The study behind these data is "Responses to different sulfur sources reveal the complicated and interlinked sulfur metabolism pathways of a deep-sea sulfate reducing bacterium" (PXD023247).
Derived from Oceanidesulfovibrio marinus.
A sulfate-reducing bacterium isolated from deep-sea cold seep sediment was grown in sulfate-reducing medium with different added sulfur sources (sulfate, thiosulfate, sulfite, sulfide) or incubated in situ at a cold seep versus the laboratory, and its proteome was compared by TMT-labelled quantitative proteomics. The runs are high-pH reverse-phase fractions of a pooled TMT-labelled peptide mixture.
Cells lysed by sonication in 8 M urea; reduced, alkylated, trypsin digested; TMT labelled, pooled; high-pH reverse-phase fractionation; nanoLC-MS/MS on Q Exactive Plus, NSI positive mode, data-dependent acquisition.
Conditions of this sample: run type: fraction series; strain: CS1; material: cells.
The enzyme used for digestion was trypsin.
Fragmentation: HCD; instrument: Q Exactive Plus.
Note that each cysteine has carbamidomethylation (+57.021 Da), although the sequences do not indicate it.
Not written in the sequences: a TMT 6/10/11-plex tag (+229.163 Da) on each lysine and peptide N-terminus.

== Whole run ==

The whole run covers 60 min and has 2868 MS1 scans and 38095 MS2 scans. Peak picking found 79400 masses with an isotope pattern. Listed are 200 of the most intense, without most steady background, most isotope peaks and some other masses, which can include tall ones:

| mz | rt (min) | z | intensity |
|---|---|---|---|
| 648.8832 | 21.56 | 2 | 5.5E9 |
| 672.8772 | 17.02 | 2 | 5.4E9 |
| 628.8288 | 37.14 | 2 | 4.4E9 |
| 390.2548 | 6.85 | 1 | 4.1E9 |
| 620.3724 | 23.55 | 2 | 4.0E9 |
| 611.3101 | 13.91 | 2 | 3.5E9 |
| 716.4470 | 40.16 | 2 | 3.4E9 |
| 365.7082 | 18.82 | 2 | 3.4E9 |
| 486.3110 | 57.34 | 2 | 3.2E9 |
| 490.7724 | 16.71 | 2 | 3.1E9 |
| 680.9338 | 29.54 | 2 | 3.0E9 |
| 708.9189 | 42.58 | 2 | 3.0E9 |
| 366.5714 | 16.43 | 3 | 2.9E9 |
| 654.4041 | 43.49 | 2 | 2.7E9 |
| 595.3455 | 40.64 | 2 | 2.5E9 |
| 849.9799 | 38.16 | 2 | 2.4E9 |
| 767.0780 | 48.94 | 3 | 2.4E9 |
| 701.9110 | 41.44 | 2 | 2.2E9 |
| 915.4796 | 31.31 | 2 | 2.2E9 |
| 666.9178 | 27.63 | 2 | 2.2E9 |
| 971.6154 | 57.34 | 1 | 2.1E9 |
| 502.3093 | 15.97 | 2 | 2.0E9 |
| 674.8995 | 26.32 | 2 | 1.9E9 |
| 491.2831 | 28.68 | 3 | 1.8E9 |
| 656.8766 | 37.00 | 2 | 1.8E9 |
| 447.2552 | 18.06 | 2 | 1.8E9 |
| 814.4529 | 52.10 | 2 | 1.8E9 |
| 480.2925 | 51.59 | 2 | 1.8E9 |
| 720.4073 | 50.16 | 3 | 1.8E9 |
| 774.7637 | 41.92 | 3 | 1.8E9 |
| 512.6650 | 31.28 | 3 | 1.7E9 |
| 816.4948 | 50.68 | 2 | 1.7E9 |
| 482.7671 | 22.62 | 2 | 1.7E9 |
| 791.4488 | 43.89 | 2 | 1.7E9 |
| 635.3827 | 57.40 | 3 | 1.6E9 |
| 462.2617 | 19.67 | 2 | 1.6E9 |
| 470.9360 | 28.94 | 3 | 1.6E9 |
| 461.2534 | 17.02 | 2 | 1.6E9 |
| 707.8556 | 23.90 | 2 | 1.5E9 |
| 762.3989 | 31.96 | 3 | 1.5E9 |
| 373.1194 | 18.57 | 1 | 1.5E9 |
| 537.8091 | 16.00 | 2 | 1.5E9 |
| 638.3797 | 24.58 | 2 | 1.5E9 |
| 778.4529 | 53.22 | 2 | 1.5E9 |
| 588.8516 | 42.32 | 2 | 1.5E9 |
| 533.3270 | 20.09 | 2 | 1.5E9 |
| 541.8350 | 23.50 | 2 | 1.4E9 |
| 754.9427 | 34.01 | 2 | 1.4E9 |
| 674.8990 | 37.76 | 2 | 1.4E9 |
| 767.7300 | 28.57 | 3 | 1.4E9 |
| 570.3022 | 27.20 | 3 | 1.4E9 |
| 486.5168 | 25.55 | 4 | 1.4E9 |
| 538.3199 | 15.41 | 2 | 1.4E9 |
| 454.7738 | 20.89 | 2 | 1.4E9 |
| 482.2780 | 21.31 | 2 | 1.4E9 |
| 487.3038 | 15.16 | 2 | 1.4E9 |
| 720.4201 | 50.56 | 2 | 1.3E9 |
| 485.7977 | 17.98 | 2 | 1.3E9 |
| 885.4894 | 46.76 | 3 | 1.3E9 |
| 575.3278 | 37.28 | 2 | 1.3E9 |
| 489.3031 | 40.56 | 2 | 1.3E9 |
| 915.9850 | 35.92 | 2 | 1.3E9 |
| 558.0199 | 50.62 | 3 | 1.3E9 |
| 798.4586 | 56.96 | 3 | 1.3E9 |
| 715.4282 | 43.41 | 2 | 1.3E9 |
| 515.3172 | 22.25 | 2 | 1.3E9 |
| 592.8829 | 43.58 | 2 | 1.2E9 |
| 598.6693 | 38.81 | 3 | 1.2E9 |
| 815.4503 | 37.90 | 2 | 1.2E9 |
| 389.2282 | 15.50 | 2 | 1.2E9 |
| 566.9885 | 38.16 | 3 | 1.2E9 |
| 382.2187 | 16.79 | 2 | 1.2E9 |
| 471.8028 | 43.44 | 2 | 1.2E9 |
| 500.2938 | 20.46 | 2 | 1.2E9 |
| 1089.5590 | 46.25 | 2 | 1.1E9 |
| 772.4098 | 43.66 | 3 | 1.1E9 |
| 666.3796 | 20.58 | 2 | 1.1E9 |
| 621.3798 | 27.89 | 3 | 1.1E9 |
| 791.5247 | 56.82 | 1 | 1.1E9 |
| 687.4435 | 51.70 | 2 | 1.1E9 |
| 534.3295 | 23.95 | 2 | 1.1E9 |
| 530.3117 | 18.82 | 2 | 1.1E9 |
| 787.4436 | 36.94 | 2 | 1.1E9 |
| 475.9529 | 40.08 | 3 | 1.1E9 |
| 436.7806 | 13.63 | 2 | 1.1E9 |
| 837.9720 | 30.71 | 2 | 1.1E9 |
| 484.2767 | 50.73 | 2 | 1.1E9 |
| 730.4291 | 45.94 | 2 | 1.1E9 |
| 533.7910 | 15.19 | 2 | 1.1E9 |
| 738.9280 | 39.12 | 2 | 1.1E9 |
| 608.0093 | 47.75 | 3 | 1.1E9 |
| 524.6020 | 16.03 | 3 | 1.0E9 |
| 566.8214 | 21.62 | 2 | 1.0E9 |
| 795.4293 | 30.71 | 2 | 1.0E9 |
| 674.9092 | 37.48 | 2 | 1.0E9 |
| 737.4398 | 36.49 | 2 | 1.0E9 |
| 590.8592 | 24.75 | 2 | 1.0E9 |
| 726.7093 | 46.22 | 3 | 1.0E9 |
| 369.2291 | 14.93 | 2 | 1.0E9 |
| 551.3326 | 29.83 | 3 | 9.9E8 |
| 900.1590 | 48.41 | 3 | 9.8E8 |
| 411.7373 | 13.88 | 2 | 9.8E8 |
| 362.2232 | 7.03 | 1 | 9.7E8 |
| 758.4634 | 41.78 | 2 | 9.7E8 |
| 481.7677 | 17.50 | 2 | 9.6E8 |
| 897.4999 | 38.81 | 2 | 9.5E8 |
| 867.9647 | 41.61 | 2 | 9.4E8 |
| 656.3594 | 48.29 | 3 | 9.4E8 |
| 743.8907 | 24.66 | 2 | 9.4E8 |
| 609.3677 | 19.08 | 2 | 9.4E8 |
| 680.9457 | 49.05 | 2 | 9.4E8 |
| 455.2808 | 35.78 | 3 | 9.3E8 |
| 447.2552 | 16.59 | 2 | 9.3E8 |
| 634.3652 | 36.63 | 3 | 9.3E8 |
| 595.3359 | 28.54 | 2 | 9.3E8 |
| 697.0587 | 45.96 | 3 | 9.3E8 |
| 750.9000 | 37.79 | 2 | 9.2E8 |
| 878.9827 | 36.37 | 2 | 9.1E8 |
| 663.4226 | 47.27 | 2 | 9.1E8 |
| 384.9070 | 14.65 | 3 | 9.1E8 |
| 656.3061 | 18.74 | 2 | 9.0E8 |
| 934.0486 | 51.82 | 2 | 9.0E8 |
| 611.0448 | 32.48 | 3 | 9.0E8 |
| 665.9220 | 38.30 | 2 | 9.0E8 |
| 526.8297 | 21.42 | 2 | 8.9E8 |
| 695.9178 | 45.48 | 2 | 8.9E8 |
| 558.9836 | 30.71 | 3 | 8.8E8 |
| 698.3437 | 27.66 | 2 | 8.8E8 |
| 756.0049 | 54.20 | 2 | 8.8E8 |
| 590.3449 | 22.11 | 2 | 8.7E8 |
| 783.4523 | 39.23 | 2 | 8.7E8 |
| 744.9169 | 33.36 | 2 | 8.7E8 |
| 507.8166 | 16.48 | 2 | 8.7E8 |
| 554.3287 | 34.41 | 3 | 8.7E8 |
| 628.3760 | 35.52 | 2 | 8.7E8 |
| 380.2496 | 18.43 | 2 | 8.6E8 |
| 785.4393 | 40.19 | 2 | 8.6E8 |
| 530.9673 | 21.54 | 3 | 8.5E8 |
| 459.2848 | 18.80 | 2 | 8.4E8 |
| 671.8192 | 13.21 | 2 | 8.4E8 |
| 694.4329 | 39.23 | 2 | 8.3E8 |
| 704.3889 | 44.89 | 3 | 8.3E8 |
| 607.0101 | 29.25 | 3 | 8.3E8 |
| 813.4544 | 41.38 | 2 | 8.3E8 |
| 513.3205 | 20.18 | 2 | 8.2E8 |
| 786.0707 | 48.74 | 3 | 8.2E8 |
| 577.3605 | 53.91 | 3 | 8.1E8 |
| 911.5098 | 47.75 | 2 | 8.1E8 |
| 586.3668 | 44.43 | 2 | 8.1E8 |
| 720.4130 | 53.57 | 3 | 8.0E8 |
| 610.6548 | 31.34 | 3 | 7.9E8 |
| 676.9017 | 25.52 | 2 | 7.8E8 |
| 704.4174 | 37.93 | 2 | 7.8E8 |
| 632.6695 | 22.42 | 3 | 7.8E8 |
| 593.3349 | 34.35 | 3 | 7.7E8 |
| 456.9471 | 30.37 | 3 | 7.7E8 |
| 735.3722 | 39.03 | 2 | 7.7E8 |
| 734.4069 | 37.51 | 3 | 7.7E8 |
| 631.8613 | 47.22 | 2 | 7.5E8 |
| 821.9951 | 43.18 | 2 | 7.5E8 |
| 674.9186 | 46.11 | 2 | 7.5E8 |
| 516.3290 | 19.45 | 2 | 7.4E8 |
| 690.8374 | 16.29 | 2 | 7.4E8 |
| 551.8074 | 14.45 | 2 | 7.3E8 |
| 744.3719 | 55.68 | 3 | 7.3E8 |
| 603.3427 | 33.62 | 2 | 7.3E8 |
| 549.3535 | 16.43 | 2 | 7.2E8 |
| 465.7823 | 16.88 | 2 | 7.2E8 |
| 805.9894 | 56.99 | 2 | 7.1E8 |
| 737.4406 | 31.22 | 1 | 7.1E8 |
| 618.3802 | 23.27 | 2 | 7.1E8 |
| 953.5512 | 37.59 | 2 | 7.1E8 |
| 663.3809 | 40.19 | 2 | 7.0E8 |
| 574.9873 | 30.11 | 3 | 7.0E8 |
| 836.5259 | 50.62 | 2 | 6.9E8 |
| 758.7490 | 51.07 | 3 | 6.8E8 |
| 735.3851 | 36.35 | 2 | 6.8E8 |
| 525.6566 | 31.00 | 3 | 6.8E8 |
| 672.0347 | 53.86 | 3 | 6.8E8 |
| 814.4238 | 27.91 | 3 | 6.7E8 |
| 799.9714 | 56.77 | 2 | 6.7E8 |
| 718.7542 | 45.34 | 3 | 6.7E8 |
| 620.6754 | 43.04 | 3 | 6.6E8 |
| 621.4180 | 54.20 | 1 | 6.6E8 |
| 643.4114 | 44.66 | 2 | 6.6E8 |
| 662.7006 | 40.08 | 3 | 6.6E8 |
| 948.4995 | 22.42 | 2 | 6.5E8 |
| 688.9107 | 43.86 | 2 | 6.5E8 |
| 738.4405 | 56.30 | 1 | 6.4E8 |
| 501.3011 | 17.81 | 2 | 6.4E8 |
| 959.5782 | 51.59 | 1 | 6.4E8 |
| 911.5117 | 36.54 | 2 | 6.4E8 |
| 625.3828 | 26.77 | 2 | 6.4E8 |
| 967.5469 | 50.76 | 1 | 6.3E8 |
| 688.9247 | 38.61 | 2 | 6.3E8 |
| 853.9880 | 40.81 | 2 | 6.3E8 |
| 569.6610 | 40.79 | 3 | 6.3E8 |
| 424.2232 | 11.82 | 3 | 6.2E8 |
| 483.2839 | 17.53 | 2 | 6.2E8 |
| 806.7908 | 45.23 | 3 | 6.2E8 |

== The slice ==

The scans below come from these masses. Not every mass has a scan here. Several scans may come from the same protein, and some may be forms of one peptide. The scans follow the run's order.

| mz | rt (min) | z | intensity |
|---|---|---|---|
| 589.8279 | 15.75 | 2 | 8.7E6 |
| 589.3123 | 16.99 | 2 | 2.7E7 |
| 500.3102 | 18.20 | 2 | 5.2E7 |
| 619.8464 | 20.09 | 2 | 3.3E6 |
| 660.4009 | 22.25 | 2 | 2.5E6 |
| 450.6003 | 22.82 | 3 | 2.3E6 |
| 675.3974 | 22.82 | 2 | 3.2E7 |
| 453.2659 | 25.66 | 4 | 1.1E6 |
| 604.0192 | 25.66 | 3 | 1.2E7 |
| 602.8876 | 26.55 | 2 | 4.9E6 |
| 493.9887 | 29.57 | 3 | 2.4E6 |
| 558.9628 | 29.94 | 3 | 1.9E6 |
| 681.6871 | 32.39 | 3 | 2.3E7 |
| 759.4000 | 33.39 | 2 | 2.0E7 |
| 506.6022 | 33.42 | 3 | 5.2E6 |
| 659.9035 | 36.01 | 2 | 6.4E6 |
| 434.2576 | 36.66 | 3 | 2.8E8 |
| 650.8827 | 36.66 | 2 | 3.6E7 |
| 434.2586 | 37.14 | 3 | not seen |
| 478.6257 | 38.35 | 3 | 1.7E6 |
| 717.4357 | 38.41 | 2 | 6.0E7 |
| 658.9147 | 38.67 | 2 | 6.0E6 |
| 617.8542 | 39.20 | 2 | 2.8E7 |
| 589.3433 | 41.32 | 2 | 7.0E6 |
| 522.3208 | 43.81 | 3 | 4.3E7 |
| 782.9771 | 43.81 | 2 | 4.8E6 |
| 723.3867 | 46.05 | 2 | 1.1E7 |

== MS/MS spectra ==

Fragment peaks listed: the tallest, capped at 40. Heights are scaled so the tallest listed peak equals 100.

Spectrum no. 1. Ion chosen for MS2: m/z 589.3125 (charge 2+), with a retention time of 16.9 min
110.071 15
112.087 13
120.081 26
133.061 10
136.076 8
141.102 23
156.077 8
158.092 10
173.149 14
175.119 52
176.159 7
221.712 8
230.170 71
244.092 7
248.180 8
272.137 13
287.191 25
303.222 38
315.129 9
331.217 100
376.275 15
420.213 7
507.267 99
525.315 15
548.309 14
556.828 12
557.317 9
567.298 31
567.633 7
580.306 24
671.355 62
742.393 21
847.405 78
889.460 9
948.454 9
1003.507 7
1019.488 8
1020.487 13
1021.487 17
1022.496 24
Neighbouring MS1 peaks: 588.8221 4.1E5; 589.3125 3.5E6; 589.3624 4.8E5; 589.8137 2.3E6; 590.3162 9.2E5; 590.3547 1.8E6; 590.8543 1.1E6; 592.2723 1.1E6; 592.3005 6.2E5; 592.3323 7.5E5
Best candidate: TPAGDAFNR
Conf.: confident
Protein: MarR family transcriptional regulator (E8L03_03650, A0ABX6NE90)
Peak labels: 112.087 [R-NH3 immonium], 120.081 [F immonium], 158.092 [y1-NH3], 175.119 [y1], 230.170 [tag ion], 244.092 [int(AGD)], 272.137 [y2-NH3], 303.222 [a1], 315.129 [int(AGDA)], 331.217 [b1], 507.267 [y4], 580.306 [parent-H2O++], 671.355 [b5], 742.393 [b6], 847.405 [y8], 889.460 [b7], 1003.507 [b8]

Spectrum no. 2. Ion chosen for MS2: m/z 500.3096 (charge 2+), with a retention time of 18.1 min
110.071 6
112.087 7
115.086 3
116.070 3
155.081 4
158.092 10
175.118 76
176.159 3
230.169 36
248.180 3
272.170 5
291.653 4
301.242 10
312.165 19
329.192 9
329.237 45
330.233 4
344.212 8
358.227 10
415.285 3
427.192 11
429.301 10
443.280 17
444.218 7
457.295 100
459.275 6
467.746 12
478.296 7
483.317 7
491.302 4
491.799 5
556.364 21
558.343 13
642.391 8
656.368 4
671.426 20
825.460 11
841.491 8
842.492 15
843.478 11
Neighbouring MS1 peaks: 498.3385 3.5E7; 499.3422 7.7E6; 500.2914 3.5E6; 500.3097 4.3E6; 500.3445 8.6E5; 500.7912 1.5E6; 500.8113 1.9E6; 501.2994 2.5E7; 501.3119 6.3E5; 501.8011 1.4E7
Best candidate: QTVLPGR
Conf.: confident
Protein: Bifunctional protein GlmU (glmU, A0ABX6NH48)
Peak labels: 112.087 [R-NH3 immonium], 158.092 [y1-NH3], 175.118 [y1], 230.169 [tag ion], 312.165 [y3-NH3], 329.192 [y3], 330.233 [a1], 358.227 [b1], 459.275 [b2], 491.302 [parent-H2O++], 491.799 [parent-NH3++], 558.343 [b3], 642.391 [y6], 671.426 [b4]

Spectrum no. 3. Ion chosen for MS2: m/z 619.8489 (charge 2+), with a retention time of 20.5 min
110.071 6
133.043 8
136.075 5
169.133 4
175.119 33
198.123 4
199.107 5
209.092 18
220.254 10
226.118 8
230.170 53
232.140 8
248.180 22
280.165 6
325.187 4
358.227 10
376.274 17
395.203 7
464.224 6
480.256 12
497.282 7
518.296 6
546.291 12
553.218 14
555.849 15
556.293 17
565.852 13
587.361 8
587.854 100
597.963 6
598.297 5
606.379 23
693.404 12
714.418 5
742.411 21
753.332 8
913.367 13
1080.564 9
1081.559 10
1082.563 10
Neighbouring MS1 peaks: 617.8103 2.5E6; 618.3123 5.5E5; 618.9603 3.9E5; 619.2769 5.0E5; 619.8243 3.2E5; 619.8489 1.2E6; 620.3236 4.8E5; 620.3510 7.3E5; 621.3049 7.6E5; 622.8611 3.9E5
Best candidate: GCVPVPPQR
Conf.: tentative
Protein: VOC family protein (E8L03_13295, A0ABX6NJM4), if the peptide is right
Peak labels: 133.043 [C(cam) immonium], 175.119 [y1], 230.170 [tag ion], 480.256 [y4-NH3], 497.282 [y4], 518.296 [a3], 546.291 [b3], 693.404 [y6], 714.418 [a5], 742.411 [b5]

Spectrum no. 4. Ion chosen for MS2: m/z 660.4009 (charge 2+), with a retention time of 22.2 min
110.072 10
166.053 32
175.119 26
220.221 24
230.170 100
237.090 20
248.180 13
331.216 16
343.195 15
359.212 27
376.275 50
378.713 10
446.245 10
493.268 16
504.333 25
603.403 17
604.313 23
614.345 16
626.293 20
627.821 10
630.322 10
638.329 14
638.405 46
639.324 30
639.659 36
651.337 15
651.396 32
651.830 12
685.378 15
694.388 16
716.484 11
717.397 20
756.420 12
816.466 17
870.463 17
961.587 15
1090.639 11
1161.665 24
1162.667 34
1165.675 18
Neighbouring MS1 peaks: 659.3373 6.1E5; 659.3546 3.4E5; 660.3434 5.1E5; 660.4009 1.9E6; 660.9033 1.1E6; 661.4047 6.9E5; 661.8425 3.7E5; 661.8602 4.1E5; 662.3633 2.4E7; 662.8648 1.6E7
Best candidate: ESSALVQK
Conf.: confident
Protein: Glycosyltransferase (E8L03_11000, A0ABX6NFN1)
Peak labels: 230.170 [tag ion], 331.216 [a1], 359.212 [b1], 376.275 [y1], 446.245 [b2], 504.333 [y2], 603.403 [y3], 604.313 [b4], 651.396 [parent-H2O++], 716.484 [y4], 717.397 [b5], 816.466 [b6], 961.587 [y7]

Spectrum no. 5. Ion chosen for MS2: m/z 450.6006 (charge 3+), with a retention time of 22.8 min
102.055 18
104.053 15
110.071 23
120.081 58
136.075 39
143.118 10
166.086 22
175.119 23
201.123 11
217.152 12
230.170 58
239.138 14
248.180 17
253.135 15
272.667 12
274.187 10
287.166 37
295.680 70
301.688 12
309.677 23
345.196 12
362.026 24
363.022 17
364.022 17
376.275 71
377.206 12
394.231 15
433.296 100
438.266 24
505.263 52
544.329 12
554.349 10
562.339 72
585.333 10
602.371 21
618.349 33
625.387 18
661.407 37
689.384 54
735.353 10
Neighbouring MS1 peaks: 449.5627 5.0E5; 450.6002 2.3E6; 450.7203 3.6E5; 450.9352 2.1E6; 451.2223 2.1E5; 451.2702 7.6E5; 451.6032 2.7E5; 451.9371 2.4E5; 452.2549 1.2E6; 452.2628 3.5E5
Best candidate: M(ox)QIAVEGK
Conf.: confident
Protein: Threonine--tRNA ligase (thrS, A0ABX6NJM7)
Peak labels: 102.055 [E immonium], 104.053 [M immonium], 217.152 [y2++], 230.170 [tag ion], 272.667 [y3-H2O++], 376.275 [y1], 377.206 [b1], 433.296 [y2], 505.263 [b2], 544.329 [y3-H2O], 554.349 [b3-CH4SO], 562.339 [y3], 618.349 [b3], 625.387 [b4-CH4SO], 661.407 [y4], 689.384 [b4]

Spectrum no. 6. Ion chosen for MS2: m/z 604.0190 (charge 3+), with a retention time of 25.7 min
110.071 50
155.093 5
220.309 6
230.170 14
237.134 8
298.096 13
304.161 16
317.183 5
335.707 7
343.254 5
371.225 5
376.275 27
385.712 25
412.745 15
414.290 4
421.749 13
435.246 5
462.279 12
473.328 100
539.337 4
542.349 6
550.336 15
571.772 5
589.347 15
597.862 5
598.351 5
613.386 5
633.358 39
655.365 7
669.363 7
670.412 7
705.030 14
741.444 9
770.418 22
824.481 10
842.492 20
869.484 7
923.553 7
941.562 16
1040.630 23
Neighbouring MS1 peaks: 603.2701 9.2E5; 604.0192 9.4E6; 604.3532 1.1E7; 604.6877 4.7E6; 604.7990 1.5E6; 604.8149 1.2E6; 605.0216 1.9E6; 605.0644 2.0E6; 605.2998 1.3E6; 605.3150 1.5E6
Best candidate: LAQAGATVVHCPK
Conf.: confident
Protein: 5-methylthioadenosine/S-adenosylhomocysteine deaminase (mtaD, A0ABX6NE26)
Peak labels: 110.071 [H immonium], 230.170 [tag ion], 237.134 [int(VH)], 298.096 [int(HC)], 317.183 [y3++], 343.254 [b1], 376.275 [y1], 385.712 [y4++], 414.290 [b2], 435.246 [y5++], 473.328 [y2], 542.349 [b3], 589.347 [b10++], 613.386 [b4], 633.358 [y3], 669.363 [b11++], 670.412 [b5], 741.444 [b6], 770.418 [y4], 824.481 [b7-H2O], 842.492 [b7], 869.484 [y5], 923.553 [b8-H2O], 941.562 [b8], 1040.630 [b9]

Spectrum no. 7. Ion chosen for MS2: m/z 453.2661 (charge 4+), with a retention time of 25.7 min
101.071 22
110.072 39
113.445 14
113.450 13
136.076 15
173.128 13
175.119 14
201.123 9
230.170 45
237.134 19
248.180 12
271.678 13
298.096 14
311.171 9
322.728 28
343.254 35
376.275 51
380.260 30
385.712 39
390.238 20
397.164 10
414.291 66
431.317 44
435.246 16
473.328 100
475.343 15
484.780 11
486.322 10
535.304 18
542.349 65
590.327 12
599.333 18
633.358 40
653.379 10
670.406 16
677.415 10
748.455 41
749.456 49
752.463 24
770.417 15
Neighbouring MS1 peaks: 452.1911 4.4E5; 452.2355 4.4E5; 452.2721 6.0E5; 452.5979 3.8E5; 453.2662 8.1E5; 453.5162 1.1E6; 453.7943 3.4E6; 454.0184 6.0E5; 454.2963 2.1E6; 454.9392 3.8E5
Same neutral mass as scan 6, in a different charge state and at about the same time. Shared peaks include scan 6's b3, b5, y1, y2, y3, y4, y4++ and y5++.
Best candidate: LAQAGATVVHCPK
Conf.: confident
Protein: 5-methylthioadenosine/S-adenosylhomocysteine deaminase (mtaD, A0ABX6NE26)
Peak labels: 101.071 [Q immonium], 110.072 [H immonium], 173.128 [int(TV-CO)], 201.123 [int(TV)], 230.170 [tag ion], 237.134 [int(VH)], 298.096 [int(HC)], 343.254 [b1], 376.275 [y1], 385.712 [y4++], 397.164 [int(VHC)], 414.291 [b2], 435.246 [y5++], 473.328 [y2], 484.780 [y6++], 535.304 [y7++], 542.349 [b3], 590.327 [y9-H2O++], 599.333 [y9++], 633.358 [y3], 653.379 [b5-NH3], 670.406 [b5], 770.417 [y4]

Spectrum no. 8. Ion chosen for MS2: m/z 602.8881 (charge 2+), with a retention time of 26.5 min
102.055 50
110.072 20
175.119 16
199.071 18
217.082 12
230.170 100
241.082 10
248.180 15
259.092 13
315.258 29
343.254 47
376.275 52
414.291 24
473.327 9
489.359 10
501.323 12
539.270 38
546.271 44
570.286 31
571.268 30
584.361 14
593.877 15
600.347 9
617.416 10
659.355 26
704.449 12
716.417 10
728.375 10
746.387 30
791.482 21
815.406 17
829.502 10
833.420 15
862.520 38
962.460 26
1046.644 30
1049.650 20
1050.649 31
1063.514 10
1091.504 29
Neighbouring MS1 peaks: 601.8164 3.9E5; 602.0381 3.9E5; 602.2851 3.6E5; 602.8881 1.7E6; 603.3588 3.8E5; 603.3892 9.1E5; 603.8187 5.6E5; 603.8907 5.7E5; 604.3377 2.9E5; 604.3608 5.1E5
Best candidate: IASSGALK
Conf.: confident
Protein: Threonine--tRNA ligase (thrS, A0ABX6NJM7)
Peak labels: 230.170 [tag ion], 315.258 [a1], 343.254 [b1], 376.275 [y1], 414.291 [b2], 473.327 [a3], 489.359 [y2], 501.323 [b3], 593.877 [parent-H2O++], 617.416 [y4], 704.449 [y5], 716.417 [b6], 791.482 [y6], 829.502 [b7], 862.520 [y7]

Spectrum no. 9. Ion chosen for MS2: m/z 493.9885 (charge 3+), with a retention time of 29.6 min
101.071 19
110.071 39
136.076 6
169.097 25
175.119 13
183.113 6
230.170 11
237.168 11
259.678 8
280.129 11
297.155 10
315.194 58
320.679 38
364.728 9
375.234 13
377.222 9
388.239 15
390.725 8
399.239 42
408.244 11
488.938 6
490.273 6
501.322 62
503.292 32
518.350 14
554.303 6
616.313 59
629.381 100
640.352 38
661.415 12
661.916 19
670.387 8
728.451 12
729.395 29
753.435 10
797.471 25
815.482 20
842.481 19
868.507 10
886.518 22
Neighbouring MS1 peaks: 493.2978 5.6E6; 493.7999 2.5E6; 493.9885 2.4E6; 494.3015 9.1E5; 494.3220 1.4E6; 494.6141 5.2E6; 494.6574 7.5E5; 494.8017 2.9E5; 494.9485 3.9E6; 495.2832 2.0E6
Best candidate: KLGEFAK
Conf.: tentative
Protein: C-terminal binding protein (DQK91_15295, A0A6P1ZD28), if the peptide is right
Peak labels: 230.170 [tag ion], 390.725 [y5++]

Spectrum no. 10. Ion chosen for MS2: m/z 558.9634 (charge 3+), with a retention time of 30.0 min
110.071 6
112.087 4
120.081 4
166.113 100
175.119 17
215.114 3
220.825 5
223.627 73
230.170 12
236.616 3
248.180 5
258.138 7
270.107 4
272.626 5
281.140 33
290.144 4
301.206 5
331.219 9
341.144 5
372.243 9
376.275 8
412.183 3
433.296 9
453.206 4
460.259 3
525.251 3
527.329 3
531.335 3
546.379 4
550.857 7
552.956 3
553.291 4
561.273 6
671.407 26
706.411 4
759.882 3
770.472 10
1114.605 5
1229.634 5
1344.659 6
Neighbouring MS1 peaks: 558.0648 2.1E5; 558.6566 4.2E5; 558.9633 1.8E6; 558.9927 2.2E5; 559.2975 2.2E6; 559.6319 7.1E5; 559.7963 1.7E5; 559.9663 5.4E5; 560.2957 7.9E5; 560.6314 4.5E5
Best candidate: AAWLVTQDN(deam)DRR
Conf.: confident
Protein: 5-methylthioadenosine/S-adenosylhomocysteine deaminase (mtaD, A0ABX6NE26)
Peak labels: 112.087 [R-NH3 immonium], 166.113 [y2++], 175.119 [y1], 215.114 [y3-NH3++], 223.627 [y3++], 230.170 [tag ion], 272.626 [y4-NH3++], 281.140 [y4++], 301.206 [b1], 331.219 [y2], 372.243 [b2], 453.206 [y7++], 552.956 [parent-H2O+++], 553.291 [parent-NH3+++], 561.273 [y4], 671.407 [b4], 770.472 [b5], 1114.605 [b8], 1229.634 [b9], 1344.659 [b10]

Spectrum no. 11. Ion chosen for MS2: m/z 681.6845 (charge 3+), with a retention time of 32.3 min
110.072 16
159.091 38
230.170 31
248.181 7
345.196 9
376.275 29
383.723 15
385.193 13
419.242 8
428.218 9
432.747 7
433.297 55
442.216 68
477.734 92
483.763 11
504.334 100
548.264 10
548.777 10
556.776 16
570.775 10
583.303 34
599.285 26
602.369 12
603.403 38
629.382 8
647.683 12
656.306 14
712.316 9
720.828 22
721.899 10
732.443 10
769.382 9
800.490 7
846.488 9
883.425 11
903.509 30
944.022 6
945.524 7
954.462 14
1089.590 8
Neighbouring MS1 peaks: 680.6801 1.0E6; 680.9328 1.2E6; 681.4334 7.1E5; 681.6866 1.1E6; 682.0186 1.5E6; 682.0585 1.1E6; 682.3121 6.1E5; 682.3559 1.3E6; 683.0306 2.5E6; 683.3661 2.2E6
Best candidate: DTHWNAWGNEVAGK
Conf.: confident
Protein: AlgX/AlgJ SGNH hydrolase-like domain-containing protein (DQK91_00725, A0A6P1ZL26)
Peak labels: 110.072 [H immonium], 159.091 [W immonium], 230.170 [tag ion], 345.196 [b1], 376.275 [y1], 385.193 [b4++], 433.297 [y2], 442.216 [b5++], 477.734 [b6++], 504.334 [y3], 570.775 [b7++], 583.303 [b3], 599.285 [b8++], 603.403 [y4], 656.306 [b9++], 712.316 [b10-NH3++], 720.828 [b10++], 732.443 [y5], 769.382 [b4], 846.488 [y6], 883.425 [b5], 903.509 [y7], 954.462 [b6], 1089.590 [y8]

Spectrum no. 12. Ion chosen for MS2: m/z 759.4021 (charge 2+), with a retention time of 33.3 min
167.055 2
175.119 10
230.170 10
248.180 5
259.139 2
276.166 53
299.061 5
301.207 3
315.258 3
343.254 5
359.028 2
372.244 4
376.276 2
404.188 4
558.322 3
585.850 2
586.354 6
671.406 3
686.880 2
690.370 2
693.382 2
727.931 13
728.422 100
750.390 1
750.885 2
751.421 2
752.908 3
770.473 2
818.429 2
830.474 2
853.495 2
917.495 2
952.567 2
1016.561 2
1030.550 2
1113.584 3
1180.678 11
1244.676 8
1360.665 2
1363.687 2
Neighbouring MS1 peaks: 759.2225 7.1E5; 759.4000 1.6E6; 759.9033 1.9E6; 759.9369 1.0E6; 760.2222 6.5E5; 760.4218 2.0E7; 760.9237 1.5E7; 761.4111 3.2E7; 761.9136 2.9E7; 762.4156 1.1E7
Compared with scan 10, this peptide measures about 157.08 Da lighter. Shared peaks include scan 10's b1, b2, b4, b5 and y1. Moved by the same mass: scan 10's y4 to 404.188 (y3 here).
Best candidate: AAWLVTQDNDR
Conf.: fairly confident
Protein: 5-methylthioadenosine/S-adenosylhomocysteine deaminase (mtaD, A0ABX6NE26)
Peak labels: 175.119 [y1], 230.170 [tag ion], 301.207 [b1], 372.244 [b2], 404.188 [y3], 558.322 [b3], 671.406 [b4], 750.390 [parent-H2O++], 750.885 [parent-NH3++], 770.473 [b5]

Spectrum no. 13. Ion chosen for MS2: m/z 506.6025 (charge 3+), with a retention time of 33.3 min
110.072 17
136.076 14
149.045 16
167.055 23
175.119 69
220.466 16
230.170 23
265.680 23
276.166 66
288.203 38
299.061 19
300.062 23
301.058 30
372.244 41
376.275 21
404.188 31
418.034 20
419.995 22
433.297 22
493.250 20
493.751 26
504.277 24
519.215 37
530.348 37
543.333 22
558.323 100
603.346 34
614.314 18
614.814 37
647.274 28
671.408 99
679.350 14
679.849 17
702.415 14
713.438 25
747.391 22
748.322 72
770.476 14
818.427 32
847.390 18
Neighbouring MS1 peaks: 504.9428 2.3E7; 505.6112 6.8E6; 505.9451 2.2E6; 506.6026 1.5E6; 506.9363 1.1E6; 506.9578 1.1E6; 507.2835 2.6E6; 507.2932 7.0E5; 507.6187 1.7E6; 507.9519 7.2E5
The same neutral mass as scan 12, in a different charge state and at about the same time. Recurring here: scan 12's b2, b3, b4, b5, y1 and y3.
Best candidate: AAWLVTQDNDR
Conf.: confident
Protein: 5-methylthioadenosine/S-adenosylhomocysteine deaminase (mtaD, A0ABX6NE26)
Peak labels: 175.119 [y1], 230.170 [tag ion], 372.244 [b2], 404.188 [y3], 519.215 [y4], 558.323 [b3], 647.274 [y5], 671.408 [b4], 748.322 [y6], 770.476 [b5], 847.390 [y7]

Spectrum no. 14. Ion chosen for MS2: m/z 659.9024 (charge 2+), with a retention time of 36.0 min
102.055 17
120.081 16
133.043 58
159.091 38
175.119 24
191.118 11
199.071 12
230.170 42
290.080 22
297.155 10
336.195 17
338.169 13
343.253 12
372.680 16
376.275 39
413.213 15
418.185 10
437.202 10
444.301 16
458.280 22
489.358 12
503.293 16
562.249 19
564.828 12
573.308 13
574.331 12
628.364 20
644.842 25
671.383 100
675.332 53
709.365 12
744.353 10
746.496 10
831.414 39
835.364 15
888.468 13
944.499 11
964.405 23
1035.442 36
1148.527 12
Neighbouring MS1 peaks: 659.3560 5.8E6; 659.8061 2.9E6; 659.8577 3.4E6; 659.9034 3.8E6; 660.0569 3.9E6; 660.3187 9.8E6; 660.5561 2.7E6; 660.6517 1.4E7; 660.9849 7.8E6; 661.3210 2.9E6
Best candidate: LDDAVLSK
Conf.: fairly confident
Protein: C-terminal binding protein (DQK91_15295, A0A6P1ZD28)
Peak labels: 230.170 [tag ion], 343.253 [b1], 376.275 [y1], 458.280 [b2], 573.308 [b3], 746.496 [y5]

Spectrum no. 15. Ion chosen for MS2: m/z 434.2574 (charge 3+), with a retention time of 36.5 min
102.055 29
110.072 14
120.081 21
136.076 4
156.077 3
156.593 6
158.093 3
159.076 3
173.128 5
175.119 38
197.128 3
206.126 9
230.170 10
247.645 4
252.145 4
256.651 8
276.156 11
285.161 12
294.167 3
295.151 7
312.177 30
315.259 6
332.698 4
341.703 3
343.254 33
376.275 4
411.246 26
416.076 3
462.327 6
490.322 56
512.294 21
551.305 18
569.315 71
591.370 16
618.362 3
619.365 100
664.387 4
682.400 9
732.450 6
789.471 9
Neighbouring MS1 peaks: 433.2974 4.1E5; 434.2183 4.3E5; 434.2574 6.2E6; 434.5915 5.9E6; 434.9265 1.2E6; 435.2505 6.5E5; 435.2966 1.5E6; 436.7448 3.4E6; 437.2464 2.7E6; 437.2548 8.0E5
Best candidate: LFELGTVHR
Conf.: confident
Protein: Threonine--tRNA ligase (thrS, A0ABX6NJM7)
Peak labels: 102.055 [E immonium], 110.072 [H immonium], 120.081 [F immonium], 156.593 [y2++], 158.093 [y1-NH3], 159.076 [int(GT)], 175.119 [y1], 206.126 [y3++], 230.170 [tag ion], 247.645 [y4-H2O++], 256.651 [y4++], 276.156 [y5-H2O++], 285.161 [y5++], 294.167 [y2-H2O], 295.151 [y2-NH3], 312.177 [y2], 315.259 [a1], 332.698 [y6-H2O++], 341.703 [y6++], 343.254 [b1], 411.246 [y3], 462.327 [a2], 490.322 [b2], 512.294 [y4], 551.305 [y5-H2O], 569.315 [y5], 591.370 [a3], 619.365 [b3], 664.387 [y6-H2O], 682.400 [y6], 732.450 [b4], 789.471 [b5]

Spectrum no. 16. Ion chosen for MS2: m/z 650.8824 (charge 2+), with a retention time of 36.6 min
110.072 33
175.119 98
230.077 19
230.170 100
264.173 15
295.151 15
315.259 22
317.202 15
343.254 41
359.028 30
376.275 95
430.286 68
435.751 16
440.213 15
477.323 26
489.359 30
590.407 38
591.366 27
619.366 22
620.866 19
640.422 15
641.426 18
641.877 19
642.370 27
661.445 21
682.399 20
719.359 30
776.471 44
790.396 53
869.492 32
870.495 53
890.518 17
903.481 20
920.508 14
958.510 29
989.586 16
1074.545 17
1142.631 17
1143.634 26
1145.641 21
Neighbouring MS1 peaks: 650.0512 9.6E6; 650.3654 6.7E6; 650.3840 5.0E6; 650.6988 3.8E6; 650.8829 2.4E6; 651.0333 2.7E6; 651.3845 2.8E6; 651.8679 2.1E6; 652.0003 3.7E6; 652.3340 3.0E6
Same neutral mass as scan 15, at another charge and at about the same time. Shared peaks include that scan's b1, b3, y1 and y6.
Best candidate: LFELGTVHR
Conf.: confident
Protein: Threonine--tRNA ligase (thrS, A0ABX6NJM7)
Peak labels: 110.072 [H immonium], 175.119 [y1], 230.170 [tag ion], 295.151 [y2-NH3], 315.259 [a1], 343.254 [b1], 591.366 [a3], 619.366 [b3], 641.877 [parent-H2O++], 642.370 [parent-NH3++], 682.399 [y6], 890.518 [b6], 958.510 [y8], 989.586 [b7]

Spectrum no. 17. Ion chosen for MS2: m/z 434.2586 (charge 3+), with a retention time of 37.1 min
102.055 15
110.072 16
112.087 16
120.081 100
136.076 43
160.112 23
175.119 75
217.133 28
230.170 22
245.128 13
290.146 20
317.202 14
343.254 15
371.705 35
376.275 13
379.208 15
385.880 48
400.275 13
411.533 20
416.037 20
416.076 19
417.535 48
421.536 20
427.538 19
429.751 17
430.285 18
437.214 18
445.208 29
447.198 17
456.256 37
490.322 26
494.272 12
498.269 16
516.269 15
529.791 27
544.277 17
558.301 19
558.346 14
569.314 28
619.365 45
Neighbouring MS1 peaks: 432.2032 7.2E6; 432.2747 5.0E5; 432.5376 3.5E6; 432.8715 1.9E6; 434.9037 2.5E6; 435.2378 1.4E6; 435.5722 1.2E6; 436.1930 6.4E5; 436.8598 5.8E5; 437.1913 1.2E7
The same precursor as scan 15. Shared peaks include that scan's b1, b2, b3, y1 and y5.
Best candidate: LFELGTVHR
Conf.: confident
Protein: Threonine--tRNA ligase (thrS, A0ABX6NJM7)
Peak labels: 102.055 [E immonium], 110.072 [H immonium], 112.087 [R-NH3 immonium], 120.081 [F immonium], 175.119 [y1], 230.170 [tag ion], 343.254 [b1], 490.322 [b2], 569.314 [y5], 619.365 [b3]

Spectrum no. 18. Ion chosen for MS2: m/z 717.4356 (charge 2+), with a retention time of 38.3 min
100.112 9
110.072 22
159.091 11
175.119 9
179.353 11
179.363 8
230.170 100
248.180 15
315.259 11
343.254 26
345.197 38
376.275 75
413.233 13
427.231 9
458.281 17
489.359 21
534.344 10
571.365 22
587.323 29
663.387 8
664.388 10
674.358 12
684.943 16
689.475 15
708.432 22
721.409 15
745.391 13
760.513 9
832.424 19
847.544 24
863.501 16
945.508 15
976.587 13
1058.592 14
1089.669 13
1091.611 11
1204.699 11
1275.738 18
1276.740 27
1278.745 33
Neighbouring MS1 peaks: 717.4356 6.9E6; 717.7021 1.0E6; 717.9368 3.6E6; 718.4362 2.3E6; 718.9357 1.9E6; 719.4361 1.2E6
Best candidate: DLESASLLK
Conf.: confident
Protein: Uncharacterized protein (DQK91_04265, A0A6P1ZNH6)
Peak labels: 230.170 [tag ion], 345.197 [b1], 376.275 [y1], 458.281 [b2], 489.359 [y2], 587.323 [b3], 674.358 [b4], 689.475 [y4], 708.432 [parent-H2O++], 745.391 [b5], 760.513 [y5], 832.424 [b6], 847.544 [y6], 945.508 [b7], 976.587 [y7], 1058.592 [b8], 1089.669 [y8]

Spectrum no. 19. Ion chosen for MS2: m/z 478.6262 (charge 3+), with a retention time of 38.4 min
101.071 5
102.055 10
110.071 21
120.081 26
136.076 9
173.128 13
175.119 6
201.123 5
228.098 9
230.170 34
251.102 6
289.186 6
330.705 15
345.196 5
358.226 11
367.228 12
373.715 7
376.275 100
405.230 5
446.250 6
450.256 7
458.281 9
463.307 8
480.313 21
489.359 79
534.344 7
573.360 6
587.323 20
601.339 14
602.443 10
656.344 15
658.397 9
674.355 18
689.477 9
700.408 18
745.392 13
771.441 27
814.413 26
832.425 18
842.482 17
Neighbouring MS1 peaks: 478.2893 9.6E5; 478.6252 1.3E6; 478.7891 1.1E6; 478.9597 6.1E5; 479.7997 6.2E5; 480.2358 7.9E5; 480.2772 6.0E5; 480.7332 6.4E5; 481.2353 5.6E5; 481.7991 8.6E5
The same neutral mass as scan 18, at another charge and at about the same time. Shared peaks include that scan's b2, b3, b4, b5, b6, y1, y2 and y4.
Best candidate: DLESASLLK
Conf.: confident
Protein: Uncharacterized protein (DQK91_04265, A0A6P1ZNH6)
Peak labels: 102.055 [E immonium], 173.128 [int(SL-CO)], 201.123 [int(SL)], 230.170 [tag ion], 345.196 [b1], 376.275 [y1], 458.281 [b2], 489.359 [y2], 587.323 [b3], 602.443 [y3], 656.344 [b4-H2O], 674.355 [b4], 689.477 [y4], 745.392 [b5], 814.413 [b6-H2O], 832.425 [b6]

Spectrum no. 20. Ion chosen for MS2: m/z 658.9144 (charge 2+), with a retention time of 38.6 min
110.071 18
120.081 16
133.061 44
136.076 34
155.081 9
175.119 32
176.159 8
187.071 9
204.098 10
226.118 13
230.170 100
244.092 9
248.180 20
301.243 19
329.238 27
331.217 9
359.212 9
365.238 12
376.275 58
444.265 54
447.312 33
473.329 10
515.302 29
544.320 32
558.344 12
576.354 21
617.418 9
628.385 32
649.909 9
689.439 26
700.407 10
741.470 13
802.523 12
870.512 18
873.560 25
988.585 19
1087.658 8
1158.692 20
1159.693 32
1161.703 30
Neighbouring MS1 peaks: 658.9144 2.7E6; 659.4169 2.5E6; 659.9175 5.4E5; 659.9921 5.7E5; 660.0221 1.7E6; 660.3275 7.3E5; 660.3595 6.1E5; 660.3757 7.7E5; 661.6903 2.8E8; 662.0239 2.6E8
Best candidate: VN(deam)AIIEAK
Conf.: confident
Protein: Bifunctional protein GlmU (glmU, A0ABX6NH48)
Peak labels: 187.071 [int(N(deam)A)], 230.170 [tag ion], 301.243 [a1], 329.238 [b1], 376.275 [y1], 444.265 [b2], 447.312 [y2], 515.302 [b3], 558.344 [y3-H2O], 576.354 [y3], 628.385 [b4], 649.909 [parent-H2O++], 689.439 [y4], 741.470 [b5], 802.523 [y5], 870.512 [b6], 873.560 [y6], 988.585 [y7]

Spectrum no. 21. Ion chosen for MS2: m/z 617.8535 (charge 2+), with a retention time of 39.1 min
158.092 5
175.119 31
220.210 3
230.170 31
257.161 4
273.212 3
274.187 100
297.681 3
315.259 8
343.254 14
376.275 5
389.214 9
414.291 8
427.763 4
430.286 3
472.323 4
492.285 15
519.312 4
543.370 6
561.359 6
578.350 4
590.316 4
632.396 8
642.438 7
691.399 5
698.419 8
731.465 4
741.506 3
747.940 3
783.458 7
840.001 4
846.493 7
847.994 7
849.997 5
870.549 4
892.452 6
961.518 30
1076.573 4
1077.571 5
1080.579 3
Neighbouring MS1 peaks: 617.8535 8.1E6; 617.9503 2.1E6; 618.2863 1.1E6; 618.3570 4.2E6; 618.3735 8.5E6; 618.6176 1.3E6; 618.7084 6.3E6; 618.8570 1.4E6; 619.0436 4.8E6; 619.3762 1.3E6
Best candidate: IAFAVDDVR
Conf.: confident
Protein: VOC family protein (E8L03_13295, A0ABX6NJM4)
Peak labels: 158.092 [y1-NH3], 175.119 [y1], 230.170 [tag ion], 257.161 [y2-NH3], 274.187 [y2], 315.259 [a1], 343.254 [b1], 389.214 [y3], 414.291 [b2], 561.359 [b3], 632.396 [b4], 731.465 [b5], 846.493 [b6], 892.452 [y8], 961.518 [b7]

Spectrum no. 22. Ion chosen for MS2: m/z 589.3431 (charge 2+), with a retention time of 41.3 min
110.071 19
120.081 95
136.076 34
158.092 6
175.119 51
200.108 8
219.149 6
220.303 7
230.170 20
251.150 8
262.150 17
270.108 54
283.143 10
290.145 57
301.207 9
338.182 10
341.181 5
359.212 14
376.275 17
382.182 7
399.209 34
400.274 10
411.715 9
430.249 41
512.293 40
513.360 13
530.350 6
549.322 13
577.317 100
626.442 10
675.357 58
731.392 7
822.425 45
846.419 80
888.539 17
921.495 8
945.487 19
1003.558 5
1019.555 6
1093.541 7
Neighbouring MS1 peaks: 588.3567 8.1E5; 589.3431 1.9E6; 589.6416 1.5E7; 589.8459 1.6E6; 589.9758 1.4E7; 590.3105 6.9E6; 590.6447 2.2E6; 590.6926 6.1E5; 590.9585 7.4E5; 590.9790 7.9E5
Best candidate: AVLIFDDR
Conf.: confident
Protein: DUF2239 family protein (E8L03_08540, A0ABX6NGY8)
Peak labels: 120.081 [F immonium], 158.092 [y1-NH3], 175.119 [y1], 230.170 [tag ion], 290.145 [y2], 301.207 [b1], 400.274 [b2], 513.360 [b3], 626.442 [b4], 888.539 [b6], 1003.558 [b7]
Probable co-eluting peptide: EAFPGDVFYLHSR [z=3] - 262.150 [y2], 399.209 [y3], 430.249 [b2], 512.293 [y4], 577.317 [b3], 675.357 [y5], 731.392 [b5], 822.425 [y6], 846.419 [b6], 921.495 [y7], 945.487 [b7], 1093.541 [y9]

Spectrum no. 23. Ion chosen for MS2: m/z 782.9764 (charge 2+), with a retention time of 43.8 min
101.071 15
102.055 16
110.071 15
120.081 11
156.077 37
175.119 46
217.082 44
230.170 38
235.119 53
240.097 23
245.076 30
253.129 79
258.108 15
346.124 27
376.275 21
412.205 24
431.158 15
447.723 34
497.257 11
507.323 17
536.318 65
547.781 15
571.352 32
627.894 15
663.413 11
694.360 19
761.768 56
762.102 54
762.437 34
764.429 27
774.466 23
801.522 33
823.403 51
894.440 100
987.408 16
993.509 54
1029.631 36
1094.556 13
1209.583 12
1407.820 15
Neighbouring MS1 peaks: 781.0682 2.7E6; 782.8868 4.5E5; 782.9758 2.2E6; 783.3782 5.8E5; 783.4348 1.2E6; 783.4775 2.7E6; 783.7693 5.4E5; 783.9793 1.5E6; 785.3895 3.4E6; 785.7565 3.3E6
Best candidate: KVDLDTLFR
Conf.: fairly confident
Protein: C-terminal binding protein (DQK91_15295, A0A6P1ZD28)
Peak labels: 120.081 [F immonium], 175.119 [y1], 230.170 [tag ion], 536.318 [y4], 764.429 [y6], 774.466 [parent-NH3++], 801.522 [b3], 1029.631 [b5]

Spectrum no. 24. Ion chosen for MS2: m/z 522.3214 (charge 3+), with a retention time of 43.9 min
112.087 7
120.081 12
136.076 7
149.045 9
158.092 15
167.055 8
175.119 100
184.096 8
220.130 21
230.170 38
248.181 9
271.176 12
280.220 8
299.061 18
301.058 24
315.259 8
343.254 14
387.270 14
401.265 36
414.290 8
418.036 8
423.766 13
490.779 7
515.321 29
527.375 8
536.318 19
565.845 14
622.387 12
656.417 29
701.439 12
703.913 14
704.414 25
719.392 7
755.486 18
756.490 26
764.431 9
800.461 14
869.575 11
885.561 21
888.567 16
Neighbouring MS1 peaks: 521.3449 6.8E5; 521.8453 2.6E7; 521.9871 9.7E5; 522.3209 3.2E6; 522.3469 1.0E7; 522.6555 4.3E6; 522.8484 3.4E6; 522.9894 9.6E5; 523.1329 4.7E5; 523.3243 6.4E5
The same neutral mass as scan 23, at another charge and at about the same time. The peaks in common include that scan's y1, y4 and y6.
Best candidate: KVDLDTLFR
Conf.: confident
Protein: C-terminal binding protein (DQK91_15295, A0A6P1ZD28)
Peak labels: 112.087 [R-NH3 immonium], 120.081 [F immonium], 158.092 [y1-NH3], 175.119 [y1], 230.170 [tag ion], 401.265 [b3++], 515.321 [b5++], 536.318 [y4], 565.845 [b6++], 622.387 [b7++], 764.431 [y6]
Probable co-eluting peptide: LALEVLR [z=2] - 387.270 [y3], 414.290 [b2], 527.375 [b3], 656.417 [b4], 755.486 [b5]

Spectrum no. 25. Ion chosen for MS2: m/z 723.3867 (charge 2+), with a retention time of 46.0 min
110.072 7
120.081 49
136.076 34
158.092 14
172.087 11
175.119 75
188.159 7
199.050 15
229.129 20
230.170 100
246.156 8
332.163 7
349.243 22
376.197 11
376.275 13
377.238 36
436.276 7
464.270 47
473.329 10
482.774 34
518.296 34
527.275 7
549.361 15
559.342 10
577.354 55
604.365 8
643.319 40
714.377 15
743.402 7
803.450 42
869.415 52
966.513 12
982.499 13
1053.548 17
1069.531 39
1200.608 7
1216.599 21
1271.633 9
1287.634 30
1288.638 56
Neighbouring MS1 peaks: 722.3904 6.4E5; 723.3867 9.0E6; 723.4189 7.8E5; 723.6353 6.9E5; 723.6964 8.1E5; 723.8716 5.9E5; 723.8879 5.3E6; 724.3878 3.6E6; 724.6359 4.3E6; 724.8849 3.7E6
Best candidate: FSLPEYSFAR
Conf.: confident
Protein: Glycosyltransferase (E8L03_11000, A0ABX6NFN1)
Peak labels: 120.081 [F immonium], 136.076 [Y immonium], 158.092 [y1-NH3], 175.119 [y1], 229.129 [y2-NH3], 230.170 [tag ion], 246.156 [y2], 349.243 [a1], 376.197 [y3-NH3], 377.238 [b1], 436.276 [a2], 464.270 [b2], 549.361 [a3], 559.342 [b3-H2O], 577.354 [b3], 643.319 [y5], 714.377 [parent-H2O++], 803.450 [b5], 869.415 [y7], 966.513 [b6], 982.499 [y8], 1053.548 [b7], 1069.531 [y9], 1200.608 [b8]

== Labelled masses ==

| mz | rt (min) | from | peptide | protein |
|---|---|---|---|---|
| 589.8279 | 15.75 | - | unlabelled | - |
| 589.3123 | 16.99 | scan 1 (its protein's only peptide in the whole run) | TPAGDAFNR | MarR family transcriptional regulator (A0ABX6NE90) (rests on one peptide) |
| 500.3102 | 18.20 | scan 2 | QTVLPGR | glmU |
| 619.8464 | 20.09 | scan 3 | GCVPVPPQR (uncertain) | VOC family protein (A0ABX6NJM4), if the peptide is right |
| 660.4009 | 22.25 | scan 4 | ESSALVQK | Glycosyltransferase (A0ABX6NFN1) |
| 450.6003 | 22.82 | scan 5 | M(ox)QIAVEGK | thrS |
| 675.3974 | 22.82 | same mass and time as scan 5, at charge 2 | M(ox)QIAVEGK | thrS |
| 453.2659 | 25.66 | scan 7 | LAQAGATVVHCPK | mtaD |
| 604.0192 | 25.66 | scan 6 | LAQAGATVVHCPK | mtaD |
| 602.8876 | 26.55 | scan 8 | IASSGALK | thrS |
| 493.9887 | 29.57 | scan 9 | KLGEFAK (uncertain) | C-terminal binding protein (A0A6P1ZD28), if the peptide is right |
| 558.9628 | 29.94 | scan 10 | AAWLVTQDN(deam)DRR | mtaD |
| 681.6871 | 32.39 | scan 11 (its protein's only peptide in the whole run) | DTHWNAWGNEVAGK | AlgX/AlgJ SGNH hydrolase-like domain-containing protein (A0A6P1ZL26) (rests on one peptide) |
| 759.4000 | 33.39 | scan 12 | AAWLVTQDNDR | mtaD |
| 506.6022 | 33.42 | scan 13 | AAWLVTQDNDR | mtaD |
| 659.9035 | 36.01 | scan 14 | LDDAVLSK | C-terminal binding protein (A0A6P1ZD28) |
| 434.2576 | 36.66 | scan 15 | LFELGTVHR | thrS |
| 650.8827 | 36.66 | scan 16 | LFELGTVHR | thrS |
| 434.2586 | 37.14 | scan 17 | LFELGTVHR | thrS |
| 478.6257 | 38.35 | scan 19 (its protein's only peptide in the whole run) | DLESASLLK | Uncharacterized protein (A0A6P1ZNH6) (rests on one peptide) |
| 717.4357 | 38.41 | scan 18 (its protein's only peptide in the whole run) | DLESASLLK | Uncharacterized protein (A0A6P1ZNH6) (rests on one peptide) |
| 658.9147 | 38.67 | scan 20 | VN(deam)AIIEAK | glmU |
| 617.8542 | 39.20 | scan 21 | IAFAVDDVR | VOC family protein (A0ABX6NJM4) |
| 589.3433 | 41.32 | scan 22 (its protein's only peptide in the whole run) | AVLIFDDR | DUF2239 family protein (A0ABX6NGY8) (rests on one peptide) |
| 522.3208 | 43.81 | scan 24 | KVDLDTLFR | C-terminal binding protein (A0A6P1ZD28) |
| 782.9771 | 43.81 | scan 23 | KVDLDTLFR | C-terminal binding protein (A0A6P1ZD28) |
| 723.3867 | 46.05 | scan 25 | FSLPEYSFAR | Glycosyltransferase (A0ABX6NFN1) |

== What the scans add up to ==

- Scans 2 and 20: 2 peptides of Bifunctional protein GlmU (glmU, A0ABX6NH48). These scans cover residues 160-167 and 464-470 of its 479 residues.
- Scans 4 and 25: 2 peptides of Glycosyltransferase (E8L03_11000, A0ABX6NFN1). These scans cover residues 176-185 and 264-271 of its 280 residues.
- Scans 5, 8, 15, 16 and 17: 3 peptides of Threonine--tRNA ligase (thrS, A0ABX6NJM7). These scans cover residues 1-8, 185-192 and 354-362 of its 651 residues.
- Scans 6, 7, 10, 12 and 13: 3 peptides of 5-methylthioadenosine/S-adenosylhomocysteine deaminase (mtaD, A0ABX6NE26). These scans cover residues 12-23 and 268-280 of its 444 residues.
- Scans 14, 23 and 24: 2 peptides of C-terminal binding protein (DQK91_15295, A0A6P1ZD28). These scans cover residues 59-66 and 191-199 of its 329 residues. Scan 9 may belong here too.